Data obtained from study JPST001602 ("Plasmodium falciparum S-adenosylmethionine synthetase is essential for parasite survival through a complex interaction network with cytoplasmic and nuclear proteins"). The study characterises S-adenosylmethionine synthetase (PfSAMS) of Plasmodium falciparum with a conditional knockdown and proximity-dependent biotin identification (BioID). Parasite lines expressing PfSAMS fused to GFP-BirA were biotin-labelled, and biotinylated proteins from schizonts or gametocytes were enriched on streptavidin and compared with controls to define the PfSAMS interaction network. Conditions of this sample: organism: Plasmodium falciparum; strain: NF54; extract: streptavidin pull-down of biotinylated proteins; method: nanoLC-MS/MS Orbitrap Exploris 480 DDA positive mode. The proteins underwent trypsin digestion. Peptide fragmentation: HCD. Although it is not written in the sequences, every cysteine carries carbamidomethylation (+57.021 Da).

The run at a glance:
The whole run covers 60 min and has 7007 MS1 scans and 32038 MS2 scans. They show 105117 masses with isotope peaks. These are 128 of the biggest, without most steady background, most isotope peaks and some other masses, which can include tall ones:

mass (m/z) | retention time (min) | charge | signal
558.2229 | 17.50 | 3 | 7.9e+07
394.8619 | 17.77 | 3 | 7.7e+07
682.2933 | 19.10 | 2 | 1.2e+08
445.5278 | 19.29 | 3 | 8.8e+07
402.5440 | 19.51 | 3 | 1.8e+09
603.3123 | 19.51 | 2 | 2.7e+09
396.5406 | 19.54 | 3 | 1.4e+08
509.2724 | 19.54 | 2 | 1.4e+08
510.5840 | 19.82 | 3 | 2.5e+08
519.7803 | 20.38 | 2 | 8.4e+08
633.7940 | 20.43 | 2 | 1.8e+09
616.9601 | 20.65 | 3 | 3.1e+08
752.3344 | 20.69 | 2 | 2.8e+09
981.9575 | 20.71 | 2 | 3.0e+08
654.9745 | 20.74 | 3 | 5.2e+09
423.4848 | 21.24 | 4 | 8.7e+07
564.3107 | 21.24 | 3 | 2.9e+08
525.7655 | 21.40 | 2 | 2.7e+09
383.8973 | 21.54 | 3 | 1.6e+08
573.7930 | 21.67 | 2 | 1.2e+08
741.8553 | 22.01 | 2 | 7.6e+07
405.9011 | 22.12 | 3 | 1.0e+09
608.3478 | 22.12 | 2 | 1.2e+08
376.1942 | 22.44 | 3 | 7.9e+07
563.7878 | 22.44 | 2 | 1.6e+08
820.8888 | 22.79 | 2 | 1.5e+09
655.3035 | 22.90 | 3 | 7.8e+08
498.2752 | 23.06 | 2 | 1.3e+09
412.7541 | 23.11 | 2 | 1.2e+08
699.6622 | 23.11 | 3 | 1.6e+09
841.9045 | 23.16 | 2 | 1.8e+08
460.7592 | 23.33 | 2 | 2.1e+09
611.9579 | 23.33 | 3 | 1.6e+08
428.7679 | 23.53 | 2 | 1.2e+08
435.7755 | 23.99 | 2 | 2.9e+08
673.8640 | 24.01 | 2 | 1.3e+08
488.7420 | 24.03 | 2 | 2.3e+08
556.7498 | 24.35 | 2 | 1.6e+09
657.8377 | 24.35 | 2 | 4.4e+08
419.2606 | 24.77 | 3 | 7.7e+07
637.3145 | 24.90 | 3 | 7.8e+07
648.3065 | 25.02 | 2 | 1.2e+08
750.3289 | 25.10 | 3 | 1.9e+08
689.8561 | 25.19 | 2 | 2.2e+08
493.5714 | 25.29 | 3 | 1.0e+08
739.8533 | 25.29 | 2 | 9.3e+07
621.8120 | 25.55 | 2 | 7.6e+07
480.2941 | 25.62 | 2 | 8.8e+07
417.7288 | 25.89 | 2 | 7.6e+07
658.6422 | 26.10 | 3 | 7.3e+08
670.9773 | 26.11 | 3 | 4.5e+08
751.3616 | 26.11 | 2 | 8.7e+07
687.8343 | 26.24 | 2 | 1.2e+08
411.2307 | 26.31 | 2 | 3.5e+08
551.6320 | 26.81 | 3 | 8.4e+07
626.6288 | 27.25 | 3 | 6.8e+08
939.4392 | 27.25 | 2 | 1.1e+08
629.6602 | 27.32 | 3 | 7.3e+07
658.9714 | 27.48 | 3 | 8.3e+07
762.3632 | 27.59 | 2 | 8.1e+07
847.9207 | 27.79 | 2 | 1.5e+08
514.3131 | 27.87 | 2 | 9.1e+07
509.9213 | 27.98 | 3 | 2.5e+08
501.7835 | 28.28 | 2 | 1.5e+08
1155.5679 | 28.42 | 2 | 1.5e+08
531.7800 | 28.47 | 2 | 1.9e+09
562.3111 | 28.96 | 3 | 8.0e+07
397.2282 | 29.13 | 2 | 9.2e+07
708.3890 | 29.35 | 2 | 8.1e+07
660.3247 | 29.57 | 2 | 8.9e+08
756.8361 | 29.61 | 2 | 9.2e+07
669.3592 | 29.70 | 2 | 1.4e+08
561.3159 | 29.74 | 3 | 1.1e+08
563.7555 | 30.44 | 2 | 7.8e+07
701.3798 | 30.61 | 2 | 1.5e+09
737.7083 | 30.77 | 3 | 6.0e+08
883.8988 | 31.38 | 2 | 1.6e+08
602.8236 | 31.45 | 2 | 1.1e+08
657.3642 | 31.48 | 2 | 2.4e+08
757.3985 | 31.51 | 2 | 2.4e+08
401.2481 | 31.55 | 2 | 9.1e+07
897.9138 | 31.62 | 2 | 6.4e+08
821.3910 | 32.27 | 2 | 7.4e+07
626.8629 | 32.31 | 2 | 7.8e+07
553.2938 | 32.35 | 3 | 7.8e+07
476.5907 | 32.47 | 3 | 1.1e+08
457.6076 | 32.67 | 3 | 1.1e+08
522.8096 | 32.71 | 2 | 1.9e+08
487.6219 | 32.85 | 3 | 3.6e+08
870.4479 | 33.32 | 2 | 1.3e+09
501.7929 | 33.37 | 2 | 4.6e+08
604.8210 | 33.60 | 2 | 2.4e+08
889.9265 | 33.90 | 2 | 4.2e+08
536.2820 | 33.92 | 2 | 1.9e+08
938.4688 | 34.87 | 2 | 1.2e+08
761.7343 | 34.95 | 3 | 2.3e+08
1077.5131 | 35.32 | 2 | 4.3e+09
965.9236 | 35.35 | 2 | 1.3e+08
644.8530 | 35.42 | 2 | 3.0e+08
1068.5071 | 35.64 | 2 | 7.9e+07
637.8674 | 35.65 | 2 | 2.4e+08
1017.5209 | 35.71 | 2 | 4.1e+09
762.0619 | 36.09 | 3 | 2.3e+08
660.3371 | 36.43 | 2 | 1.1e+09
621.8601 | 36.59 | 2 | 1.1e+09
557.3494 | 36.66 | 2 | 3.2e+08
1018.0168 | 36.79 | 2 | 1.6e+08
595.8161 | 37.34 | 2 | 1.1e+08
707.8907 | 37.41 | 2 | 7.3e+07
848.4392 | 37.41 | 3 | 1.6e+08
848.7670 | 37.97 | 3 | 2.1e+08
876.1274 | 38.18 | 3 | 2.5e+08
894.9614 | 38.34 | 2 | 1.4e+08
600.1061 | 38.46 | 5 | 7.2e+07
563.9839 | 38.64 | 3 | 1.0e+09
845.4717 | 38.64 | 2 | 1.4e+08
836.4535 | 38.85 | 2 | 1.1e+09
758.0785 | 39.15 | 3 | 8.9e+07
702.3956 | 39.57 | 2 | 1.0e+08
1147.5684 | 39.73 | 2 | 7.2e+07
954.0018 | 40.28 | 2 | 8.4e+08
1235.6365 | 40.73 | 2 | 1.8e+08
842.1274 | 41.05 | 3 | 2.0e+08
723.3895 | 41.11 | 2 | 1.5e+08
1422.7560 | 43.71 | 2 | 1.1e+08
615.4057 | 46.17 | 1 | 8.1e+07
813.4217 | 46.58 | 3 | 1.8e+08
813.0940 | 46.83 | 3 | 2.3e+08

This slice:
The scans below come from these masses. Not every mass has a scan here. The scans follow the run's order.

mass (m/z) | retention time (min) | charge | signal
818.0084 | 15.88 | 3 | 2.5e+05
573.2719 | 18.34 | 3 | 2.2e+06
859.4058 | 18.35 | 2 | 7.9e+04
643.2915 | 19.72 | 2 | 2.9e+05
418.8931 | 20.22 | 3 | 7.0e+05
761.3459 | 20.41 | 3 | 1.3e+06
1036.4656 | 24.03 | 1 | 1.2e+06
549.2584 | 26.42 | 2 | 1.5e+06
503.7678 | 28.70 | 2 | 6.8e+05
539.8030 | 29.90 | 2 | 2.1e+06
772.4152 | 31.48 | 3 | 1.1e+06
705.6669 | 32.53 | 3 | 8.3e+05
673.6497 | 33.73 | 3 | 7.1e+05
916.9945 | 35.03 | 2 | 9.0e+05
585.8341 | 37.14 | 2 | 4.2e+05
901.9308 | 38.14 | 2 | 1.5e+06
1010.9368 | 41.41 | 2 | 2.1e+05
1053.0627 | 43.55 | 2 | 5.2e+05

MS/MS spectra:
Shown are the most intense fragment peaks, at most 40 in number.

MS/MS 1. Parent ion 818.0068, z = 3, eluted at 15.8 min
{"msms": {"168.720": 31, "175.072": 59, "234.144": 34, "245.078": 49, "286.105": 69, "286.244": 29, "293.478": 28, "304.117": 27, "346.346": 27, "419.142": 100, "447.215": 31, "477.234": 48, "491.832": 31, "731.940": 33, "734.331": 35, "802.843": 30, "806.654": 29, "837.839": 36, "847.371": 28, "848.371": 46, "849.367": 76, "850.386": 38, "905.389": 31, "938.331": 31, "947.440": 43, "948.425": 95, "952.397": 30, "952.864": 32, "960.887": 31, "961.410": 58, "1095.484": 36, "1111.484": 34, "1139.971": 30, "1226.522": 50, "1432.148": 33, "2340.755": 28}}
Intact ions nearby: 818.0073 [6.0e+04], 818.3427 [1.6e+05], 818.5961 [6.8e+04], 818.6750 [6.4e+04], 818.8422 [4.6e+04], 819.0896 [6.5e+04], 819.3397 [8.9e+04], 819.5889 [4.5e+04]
Leading candidate: SSEDINDSSYQDNNDYKNESK
How sure: probable
What each peak is:
175.07 → b2
234.14 → y2
286.11 → b3-H2O
304.12 → b3
419.14 → b4
477.23 → y4
802.84 → y13^2
837.84 → y14-NH3^2
952.40 → y16-NH3^2
960.89 → y16^2
1111.48 → y9
1226.52 → y10

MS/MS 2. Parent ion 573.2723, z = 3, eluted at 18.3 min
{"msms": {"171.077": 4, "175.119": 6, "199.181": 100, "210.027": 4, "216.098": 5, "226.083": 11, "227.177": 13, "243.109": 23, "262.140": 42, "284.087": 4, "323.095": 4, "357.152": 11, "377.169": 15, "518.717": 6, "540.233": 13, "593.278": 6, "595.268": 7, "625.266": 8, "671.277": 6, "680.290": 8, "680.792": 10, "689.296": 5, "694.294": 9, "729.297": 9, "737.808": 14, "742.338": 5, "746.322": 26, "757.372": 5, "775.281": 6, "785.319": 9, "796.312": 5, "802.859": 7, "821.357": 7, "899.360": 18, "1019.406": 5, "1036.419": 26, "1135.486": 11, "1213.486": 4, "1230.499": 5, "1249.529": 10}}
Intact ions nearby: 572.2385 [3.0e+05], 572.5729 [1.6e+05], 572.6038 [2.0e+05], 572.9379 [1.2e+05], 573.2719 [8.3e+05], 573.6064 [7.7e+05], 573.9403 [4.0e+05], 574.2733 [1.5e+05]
Leading candidate: LINQNVHNNMYDDK
How sure: confident
What each peak is:
199.18 → a2
227.18 → b2
243.11 → NQ internal
262.14 → y2
357.15 → NQN internal
377.17 → y3
518.72 → y8^2
540.23 → y4
625.27 → y10^2
671.28 → y5
680.29 → y11-H2O^2
680.79 → y11-NH3^2
689.30 → y11^2
737.81 → y12-NH3^2
746.32 → y12^2
785.32 → y6
802.86 → y13^2
899.36 → y7
1019.41 → y8-NH3
1036.42 → y8
1135.49 → y9
1249.53 → y10

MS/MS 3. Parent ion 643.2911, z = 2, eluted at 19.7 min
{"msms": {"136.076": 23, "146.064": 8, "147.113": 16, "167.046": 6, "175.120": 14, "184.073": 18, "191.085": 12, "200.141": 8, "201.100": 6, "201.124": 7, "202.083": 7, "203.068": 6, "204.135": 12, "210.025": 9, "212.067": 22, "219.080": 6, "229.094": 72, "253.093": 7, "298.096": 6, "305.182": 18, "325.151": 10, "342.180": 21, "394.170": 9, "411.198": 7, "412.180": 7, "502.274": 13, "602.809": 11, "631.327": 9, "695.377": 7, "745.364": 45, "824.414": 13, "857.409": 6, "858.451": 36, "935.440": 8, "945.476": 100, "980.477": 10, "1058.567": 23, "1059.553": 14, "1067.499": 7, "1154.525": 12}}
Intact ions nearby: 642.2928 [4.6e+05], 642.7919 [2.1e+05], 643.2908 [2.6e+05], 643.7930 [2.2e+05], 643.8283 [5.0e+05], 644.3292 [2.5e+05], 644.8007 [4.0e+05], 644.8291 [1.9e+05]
Leading candidate: MSDQEYNITGK
How sure: confident
What each peak is:
136.08 → immonium Y
147.11 → y1
191.09 → a2
204.14 → y2
219.08 → b2
305.18 → y3
695.38 → y6
824.41 → y7
935.44 → y8-NH3
1067.50 → y9
1154.53 → y10

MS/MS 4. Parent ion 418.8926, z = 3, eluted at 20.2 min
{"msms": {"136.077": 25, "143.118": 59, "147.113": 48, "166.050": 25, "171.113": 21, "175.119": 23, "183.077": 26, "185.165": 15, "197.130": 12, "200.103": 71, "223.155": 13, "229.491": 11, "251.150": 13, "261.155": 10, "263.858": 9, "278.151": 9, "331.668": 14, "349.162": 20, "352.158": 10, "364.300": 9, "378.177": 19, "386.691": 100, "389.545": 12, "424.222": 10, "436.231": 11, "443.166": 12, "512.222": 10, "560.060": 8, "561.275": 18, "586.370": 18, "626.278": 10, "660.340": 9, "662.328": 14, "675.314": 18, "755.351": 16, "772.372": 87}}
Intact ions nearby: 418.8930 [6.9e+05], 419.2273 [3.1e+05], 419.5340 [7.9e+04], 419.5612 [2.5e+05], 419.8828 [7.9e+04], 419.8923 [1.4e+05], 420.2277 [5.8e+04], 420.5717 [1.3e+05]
Leading candidate: AQLGLPNHYNK
How sure: confident
What each peak is:
136.08 → immonium Y
143.12 → LG-CO internal
147.11 → y1
171.11 → LG internal
183.08 → b2-NH3
200.10 → b2
261.16 → y2
349.16 → PNH internal
378.18 → y6-NH3^2
386.69 → y6^2
424.22 → y3
512.22 → PNHY internal
561.28 → y4
675.31 → y5
755.35 → y6-NH3
772.37 → y6

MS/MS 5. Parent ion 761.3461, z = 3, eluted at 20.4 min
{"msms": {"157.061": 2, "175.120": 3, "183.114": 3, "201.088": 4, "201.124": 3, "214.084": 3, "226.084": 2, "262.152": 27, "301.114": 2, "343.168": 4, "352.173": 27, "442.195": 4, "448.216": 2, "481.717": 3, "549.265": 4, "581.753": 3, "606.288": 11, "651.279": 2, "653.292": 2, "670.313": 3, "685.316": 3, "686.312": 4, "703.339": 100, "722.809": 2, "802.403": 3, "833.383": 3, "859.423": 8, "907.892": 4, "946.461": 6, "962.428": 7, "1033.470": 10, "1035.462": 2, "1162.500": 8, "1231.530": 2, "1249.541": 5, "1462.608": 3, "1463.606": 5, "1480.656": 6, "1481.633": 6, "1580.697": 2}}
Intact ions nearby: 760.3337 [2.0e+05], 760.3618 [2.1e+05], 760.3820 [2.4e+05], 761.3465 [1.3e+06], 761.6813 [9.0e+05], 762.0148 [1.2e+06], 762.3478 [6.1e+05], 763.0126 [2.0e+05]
Leading candidate: KYTYNYEAESSSGVPGTADSR
How sure: confident
What each peak is:
175.12 → y1
201.09 → EA internal
262.15 → y2
343.17 → y7-H2O^2
352.17 → y7^2
442.20 → PGTAD internal
448.22 → y4
481.72 → b7^2
549.27 → y5
581.75 → b9^2
606.29 → y6
653.29 → b5-NH3
670.31 → b5
686.31 → y7-NH3
703.34 → y7
802.40 → y8
833.38 → b6
859.42 → y9
946.46 → y10
962.43 → b7
1033.47 → b8
1162.50 → b9
1231.53 → b10-H2O
1249.54 → b10
1462.61 → b13-H2O
1463.61 → b13-NH3

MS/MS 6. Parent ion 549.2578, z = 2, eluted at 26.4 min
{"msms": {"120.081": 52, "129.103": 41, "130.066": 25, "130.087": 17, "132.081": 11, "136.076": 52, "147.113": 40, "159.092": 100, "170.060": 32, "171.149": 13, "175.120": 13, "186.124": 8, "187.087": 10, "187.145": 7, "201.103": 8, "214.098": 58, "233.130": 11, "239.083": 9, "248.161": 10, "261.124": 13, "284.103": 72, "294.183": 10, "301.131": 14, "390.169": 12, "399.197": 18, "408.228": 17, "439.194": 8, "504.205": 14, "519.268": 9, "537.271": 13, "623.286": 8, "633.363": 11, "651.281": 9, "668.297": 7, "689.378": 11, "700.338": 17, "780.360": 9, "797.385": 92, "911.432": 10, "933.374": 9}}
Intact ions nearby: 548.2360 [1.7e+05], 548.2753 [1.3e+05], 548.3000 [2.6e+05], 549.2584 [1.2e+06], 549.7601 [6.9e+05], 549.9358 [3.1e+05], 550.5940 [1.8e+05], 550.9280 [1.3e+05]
Leading candidate: WNPYENFK
How sure: confident
What each peak is:
120.08 → immonium F
129.10 → y1-H2O
130.09 → y1-NH3
136.08 → immonium Y
147.11 → y1
159.09 → immonium W
233.13 → PY-CO internal
261.12 → PY internal
284.10 → b2-NH3
294.18 → y2
301.13 → b2
390.17 → PYE internal
399.20 → y6^2
408.23 → y3
537.27 → y4
651.28 → PYENF internal
700.34 → y5
780.36 → y6-NH3
797.39 → y6
911.43 → y7

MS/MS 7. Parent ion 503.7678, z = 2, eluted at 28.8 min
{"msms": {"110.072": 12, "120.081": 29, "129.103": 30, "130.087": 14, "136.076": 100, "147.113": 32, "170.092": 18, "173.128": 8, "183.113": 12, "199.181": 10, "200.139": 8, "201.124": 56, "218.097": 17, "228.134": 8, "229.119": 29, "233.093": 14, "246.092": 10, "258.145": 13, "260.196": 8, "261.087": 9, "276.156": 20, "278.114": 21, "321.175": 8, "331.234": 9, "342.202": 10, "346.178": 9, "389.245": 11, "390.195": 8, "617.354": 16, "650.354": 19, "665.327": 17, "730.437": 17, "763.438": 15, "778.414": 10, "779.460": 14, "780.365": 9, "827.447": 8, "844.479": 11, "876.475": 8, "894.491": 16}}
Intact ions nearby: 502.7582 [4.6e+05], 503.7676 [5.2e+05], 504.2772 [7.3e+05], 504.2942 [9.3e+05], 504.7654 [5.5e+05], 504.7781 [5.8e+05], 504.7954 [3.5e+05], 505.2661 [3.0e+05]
Leading candidate: DLINMVSSK
How sure: confident
What each peak is:
129.10 → y1-H2O
130.09 → y1-NH3
147.11 → y1
201.12 → a2
229.12 → b2
321.18 → y3
342.20 → b3
665.33 → y6
778.41 → y7

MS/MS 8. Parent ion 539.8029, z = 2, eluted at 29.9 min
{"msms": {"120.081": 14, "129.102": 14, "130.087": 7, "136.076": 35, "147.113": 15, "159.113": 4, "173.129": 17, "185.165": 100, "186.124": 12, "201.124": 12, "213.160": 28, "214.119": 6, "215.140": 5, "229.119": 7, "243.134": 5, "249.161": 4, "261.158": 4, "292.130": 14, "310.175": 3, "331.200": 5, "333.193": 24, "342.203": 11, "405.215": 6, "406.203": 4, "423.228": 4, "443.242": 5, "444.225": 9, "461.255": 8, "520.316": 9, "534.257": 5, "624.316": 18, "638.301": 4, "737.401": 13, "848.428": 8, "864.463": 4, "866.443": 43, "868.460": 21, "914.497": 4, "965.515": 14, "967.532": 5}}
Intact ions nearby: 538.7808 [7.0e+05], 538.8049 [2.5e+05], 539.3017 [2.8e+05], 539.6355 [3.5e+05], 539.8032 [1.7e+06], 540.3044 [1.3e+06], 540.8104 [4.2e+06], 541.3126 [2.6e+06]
Leading candidate: IVEIYQWK
How sure: confident
What each peak is:
129.10 → y1-H2O
130.09 → y1-NH3
136.08 → immonium Y
147.11 → y1
185.17 → a2
201.12 → VE-CO internal
213.16 → b2
215.14 → EI-CO internal
229.12 → VE internal
243.13 → EI internal
292.13 → YQ internal
333.19 → y2
342.20 → b3
405.22 → IYQ internal
443.24 → y3-H2O
444.23 → y3-NH3
461.26 → y3
534.26 → EIYQ internal
624.32 → y4
737.40 → y5
848.43 → y6-H2O
866.44 → y6
965.52 → y7

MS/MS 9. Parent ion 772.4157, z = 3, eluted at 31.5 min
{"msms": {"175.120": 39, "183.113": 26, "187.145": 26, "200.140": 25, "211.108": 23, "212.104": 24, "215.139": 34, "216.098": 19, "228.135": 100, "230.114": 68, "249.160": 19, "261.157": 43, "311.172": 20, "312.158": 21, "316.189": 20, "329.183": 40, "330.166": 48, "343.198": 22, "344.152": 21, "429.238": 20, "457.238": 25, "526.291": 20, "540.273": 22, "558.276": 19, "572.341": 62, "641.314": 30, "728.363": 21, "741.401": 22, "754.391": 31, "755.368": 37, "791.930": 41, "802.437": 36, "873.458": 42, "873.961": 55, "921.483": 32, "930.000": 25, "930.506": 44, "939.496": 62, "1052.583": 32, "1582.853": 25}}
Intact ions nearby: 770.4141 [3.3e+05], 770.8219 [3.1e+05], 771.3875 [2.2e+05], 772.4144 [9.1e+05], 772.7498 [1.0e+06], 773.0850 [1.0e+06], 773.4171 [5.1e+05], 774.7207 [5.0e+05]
Leading candidate: INTQLYTTTNLLHTEPTLNK
How sure: confident
What each peak is:
187.15 → TL-CO internal
200.14 → a2
211.11 → b2-NH3
212.10 → TQ-H2O internal
215.14 → TL internal
216.10 → NT internal
228.14 → b2
230.11 → TQ internal
261.16 → y2
311.17 → b3-H2O
312.16 → b3-NH3
329.18 → b3
343.20 → TQL internal
457.24 → b4
572.34 → y5
741.40 → y13^2
791.93 → y14^2
802.44 → y7
873.46 → y15^2
873.96 → y15^2 13C
921.48 → y8-H2O
930.00 → y16^2
930.51 → y16^2 13C
939.50 → y8
1052.58 → y9
1582.85 → y14

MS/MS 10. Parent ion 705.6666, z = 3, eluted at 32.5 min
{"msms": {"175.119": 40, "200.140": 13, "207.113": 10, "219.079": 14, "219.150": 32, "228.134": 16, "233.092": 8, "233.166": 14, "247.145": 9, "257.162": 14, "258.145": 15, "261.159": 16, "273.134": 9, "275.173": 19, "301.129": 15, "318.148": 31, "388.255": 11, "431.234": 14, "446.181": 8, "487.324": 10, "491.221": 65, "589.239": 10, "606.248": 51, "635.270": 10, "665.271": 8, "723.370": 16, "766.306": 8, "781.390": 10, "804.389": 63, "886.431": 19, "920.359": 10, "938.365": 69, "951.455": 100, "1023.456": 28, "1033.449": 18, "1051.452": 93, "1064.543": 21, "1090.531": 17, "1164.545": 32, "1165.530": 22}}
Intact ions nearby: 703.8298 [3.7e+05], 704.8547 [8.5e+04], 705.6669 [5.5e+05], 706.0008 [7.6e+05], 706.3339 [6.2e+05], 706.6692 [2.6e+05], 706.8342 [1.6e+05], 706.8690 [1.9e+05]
Leading candidate: HYYSNTDGLIFVVDSNDR
How sure: confident
What each peak is:
175.12 → y1
219.15 → FV-CO internal
233.17 → IF-CO internal
247.15 → FV internal
261.16 → IF internal
273.13 → a2
301.13 → b2
446.18 → b3-H2O
491.22 → y4
606.25 → y5
665.27 → b5
804.39 → y7
920.36 → b8-H2O
938.37 → b8
951.46 → y8
1023.46 → a9
1033.45 → b9-H2O
1051.45 → b9
1064.54 → y9
1164.55 → b10

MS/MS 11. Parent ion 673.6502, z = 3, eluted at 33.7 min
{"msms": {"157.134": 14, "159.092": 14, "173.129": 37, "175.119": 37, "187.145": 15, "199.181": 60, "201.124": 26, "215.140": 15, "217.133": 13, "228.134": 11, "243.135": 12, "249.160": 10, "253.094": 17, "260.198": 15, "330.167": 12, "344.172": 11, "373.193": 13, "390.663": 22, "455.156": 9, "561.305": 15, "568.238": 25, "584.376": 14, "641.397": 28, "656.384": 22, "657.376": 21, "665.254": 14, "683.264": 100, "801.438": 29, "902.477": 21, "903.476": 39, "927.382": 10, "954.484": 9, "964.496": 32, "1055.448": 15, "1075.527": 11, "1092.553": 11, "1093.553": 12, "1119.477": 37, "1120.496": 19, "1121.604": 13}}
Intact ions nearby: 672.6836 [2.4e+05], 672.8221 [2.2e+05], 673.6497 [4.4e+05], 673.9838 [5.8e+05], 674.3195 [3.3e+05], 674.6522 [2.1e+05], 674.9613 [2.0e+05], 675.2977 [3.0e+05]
Leading candidate: HDSDIDPFQYCGPLNIK
How sure: confident
What each peak is:
228.13 → LN internal
253.09 → b2
260.20 → y2
390.66 → b7^2
455.16 → b4
568.24 → b5
584.38 → y5
641.40 → y6
665.25 → b6-H2O
683.26 → b6
801.44 → y7
927.38 → b8
964.50 → y8
1055.45 → b9
1075.53 → y9-NH3
1092.55 → y9
1093.55 → y9 13C

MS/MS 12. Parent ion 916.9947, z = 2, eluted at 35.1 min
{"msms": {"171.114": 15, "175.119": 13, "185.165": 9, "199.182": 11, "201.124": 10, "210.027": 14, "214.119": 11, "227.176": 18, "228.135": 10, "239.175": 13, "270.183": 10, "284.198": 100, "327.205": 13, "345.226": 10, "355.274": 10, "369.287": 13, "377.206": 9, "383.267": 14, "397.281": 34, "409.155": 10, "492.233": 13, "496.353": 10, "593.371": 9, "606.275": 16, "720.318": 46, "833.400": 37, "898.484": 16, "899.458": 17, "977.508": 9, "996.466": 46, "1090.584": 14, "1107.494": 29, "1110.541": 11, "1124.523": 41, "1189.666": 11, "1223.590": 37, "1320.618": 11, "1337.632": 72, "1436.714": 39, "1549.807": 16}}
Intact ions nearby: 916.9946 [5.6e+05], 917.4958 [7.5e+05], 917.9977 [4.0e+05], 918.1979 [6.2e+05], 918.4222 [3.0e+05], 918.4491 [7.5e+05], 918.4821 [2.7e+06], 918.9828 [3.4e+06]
Leading candidate: GLILVNVQYINNDTEK
How sure: confident
What each peak is:
171.11 → b2
199.18 → LI-CO internal
214.12 → VN internal
227.18 → LI internal
228.14 → VQ internal
284.20 → b3
327.21 → LVN internal
369.29 → a4
377.21 → y3
397.28 → b4
492.23 → y4
496.35 → b5
593.37 → b6-NH3
606.28 → y5
720.32 → y6
833.40 → y7
996.47 → y8
1107.49 → y9-NH3
1124.52 → y9
1223.59 → y10
1320.62 → y11-NH3
1337.63 → y11
1436.71 → y12
1549.81 → y13

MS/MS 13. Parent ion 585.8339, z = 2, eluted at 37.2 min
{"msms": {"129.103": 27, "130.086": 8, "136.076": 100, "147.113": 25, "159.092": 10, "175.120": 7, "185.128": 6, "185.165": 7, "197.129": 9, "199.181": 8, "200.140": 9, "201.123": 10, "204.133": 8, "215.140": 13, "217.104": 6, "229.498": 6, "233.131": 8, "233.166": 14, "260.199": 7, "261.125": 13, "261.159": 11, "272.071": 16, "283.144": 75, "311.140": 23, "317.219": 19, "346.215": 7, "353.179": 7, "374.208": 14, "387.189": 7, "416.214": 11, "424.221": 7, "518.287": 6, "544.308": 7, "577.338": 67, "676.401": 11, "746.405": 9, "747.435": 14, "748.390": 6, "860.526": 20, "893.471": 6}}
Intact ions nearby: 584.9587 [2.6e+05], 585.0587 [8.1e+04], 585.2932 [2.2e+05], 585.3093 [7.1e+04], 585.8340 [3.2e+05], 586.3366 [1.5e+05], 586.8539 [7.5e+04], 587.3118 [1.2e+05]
Leading candidate: YFLAVPYIGK
How sure: confident
What each peak is:
129.10 → y1-H2O
130.09 → y1-NH3
136.08 → immonium Y
147.11 → y1
185.13 → LA internal
197.13 → VP internal
204.13 → y2
233.17 → FL-CO internal
261.13 → PY internal
261.16 → FL internal
283.14 → a2
311.14 → b2
317.22 → y3
374.21 → PYI internal
424.22 → b3
577.34 → y5
676.40 → y6
747.44 → y7
860.53 → y8

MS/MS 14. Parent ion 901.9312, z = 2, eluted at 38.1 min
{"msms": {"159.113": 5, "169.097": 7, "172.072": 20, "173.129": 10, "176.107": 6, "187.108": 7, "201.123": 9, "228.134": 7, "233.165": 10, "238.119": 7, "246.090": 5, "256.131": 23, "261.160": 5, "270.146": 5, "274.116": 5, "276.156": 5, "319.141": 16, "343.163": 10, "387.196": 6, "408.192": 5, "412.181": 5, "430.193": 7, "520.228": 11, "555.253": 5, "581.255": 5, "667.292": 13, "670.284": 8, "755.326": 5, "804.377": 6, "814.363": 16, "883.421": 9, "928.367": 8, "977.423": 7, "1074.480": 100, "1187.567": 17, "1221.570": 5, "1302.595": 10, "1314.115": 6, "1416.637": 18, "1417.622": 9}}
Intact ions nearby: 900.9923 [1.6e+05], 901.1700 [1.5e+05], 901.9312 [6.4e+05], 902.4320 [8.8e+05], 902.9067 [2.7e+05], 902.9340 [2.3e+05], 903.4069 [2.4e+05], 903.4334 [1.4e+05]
Leading candidate: VSSLNDLPYFFDEEK
How sure: confident
What each peak is:
159.11 → a2
169.10 → b2-H2O
173.13 → SL-CO internal
187.11 → b2
201.12 → SL internal
228.13 → LN internal
256.13 → b3-H2O
276.16 → y2
343.16 → LND internal
408.19 → PYF internal
430.19 → SLND internal
520.23 → y4
667.29 → y5
670.28 → PYFFD internal
814.36 → y6
977.42 → y7
1074.48 → y8
1187.57 → y9
1302.60 → y10
1416.64 → y11

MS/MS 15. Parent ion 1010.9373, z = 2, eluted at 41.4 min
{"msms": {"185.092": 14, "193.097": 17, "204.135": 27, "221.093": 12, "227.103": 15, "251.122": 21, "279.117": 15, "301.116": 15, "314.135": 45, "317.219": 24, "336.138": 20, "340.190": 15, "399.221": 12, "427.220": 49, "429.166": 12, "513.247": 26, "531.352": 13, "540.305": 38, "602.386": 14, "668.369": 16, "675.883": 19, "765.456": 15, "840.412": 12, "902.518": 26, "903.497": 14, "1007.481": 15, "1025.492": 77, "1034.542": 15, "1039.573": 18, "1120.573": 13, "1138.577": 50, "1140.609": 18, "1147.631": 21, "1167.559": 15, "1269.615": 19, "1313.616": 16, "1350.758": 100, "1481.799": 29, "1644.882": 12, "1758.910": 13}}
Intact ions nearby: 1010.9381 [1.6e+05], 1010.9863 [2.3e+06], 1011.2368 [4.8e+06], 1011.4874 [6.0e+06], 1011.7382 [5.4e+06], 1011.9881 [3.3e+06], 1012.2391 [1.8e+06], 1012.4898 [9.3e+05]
Leading candidate: unidentified
Seems to contain ions of: SPELIGAGDQGIMFGYATDETENYMPLTHHYATLLGK (4+), giving b2 185.09, y2 204.14, b3 314.14, y3 317.22, b4 427.22, y5 531.35, b5 540.31, y6 602.39, y7 765.46, b9 840.41, b11 1025.49, y9 1039.57, b12 1138.58, y10 1140.61, b13 1269.62, y12 1350.76, y13 1481.80, y15 1758.91

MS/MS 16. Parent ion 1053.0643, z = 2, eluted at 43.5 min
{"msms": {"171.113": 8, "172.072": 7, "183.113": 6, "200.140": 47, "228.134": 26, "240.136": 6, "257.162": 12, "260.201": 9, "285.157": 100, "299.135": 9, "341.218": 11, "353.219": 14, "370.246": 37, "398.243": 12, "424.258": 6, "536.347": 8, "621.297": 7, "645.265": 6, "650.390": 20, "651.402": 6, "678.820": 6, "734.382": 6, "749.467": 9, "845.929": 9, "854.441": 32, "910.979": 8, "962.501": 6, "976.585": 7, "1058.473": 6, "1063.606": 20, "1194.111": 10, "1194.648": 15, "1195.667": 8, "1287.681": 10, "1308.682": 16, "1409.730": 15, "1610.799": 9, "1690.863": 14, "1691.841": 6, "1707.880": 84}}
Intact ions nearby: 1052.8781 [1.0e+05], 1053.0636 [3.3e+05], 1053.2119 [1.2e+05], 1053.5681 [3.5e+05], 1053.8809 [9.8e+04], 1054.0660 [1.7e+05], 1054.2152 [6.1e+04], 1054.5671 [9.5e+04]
Leading candidate: IGNIPSNTNMSNLVNYLLK
How sure: confident
What each peak is:
171.11 → b2
172.07 → GN internal
257.16 → a3
260.20 → y2
285.16 → b3
299.14 → PSN internal
370.25 → a4
398.24 → b4
536.35 → y4
645.27 → PSNTNM internal
650.39 → y5
749.47 → y6
845.93 → y15-NH3^2
854.44 → y15^2
910.98 → y16^2
976.59 → y8
1063.61 → y9
1194.65 → y10
1308.68 → y11
1409.73 → y12
1610.80 → y14
1690.86 → y15-NH3
1707.88 → y15
Another precursor seems to contribute: NLITVDDPYIQSHFVQPNLDILGSWGSK (3+), giving b2 228.13, b3 341.22, y6 621.30, y7 734.38, y9 962.50

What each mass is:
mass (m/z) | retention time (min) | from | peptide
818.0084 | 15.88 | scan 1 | SSEDINDSSYQDNNDYKNESK
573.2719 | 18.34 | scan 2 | LINQNVHNNMYDDK
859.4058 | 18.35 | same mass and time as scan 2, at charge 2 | LINQNVHNNMYDDK
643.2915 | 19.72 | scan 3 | MSDQEYNITGK
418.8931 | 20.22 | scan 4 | AQLGLPNHYNK
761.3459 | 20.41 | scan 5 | KYTYNYEAESSSGVPGTADSR
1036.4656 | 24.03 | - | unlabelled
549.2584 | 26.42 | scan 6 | WNPYENFK
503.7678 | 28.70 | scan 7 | DLINMVSSK
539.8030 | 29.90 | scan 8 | IVEIYQWK
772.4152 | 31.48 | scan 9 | INTQLYTTTNLLHTEPTLNK
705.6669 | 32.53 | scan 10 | HYYSNTDGLIFVVDSNDR
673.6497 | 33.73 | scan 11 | HDSDIDPFQYCGPLNIK
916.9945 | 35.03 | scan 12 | GLILVNVQYINNDTEK
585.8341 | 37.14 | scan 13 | YFLAVPYIGK
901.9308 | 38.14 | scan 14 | VSSLNDLPYFFDEEK
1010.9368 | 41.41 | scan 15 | unlabelled
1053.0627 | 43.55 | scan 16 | IGNIPSNTNMSNLVNYLLK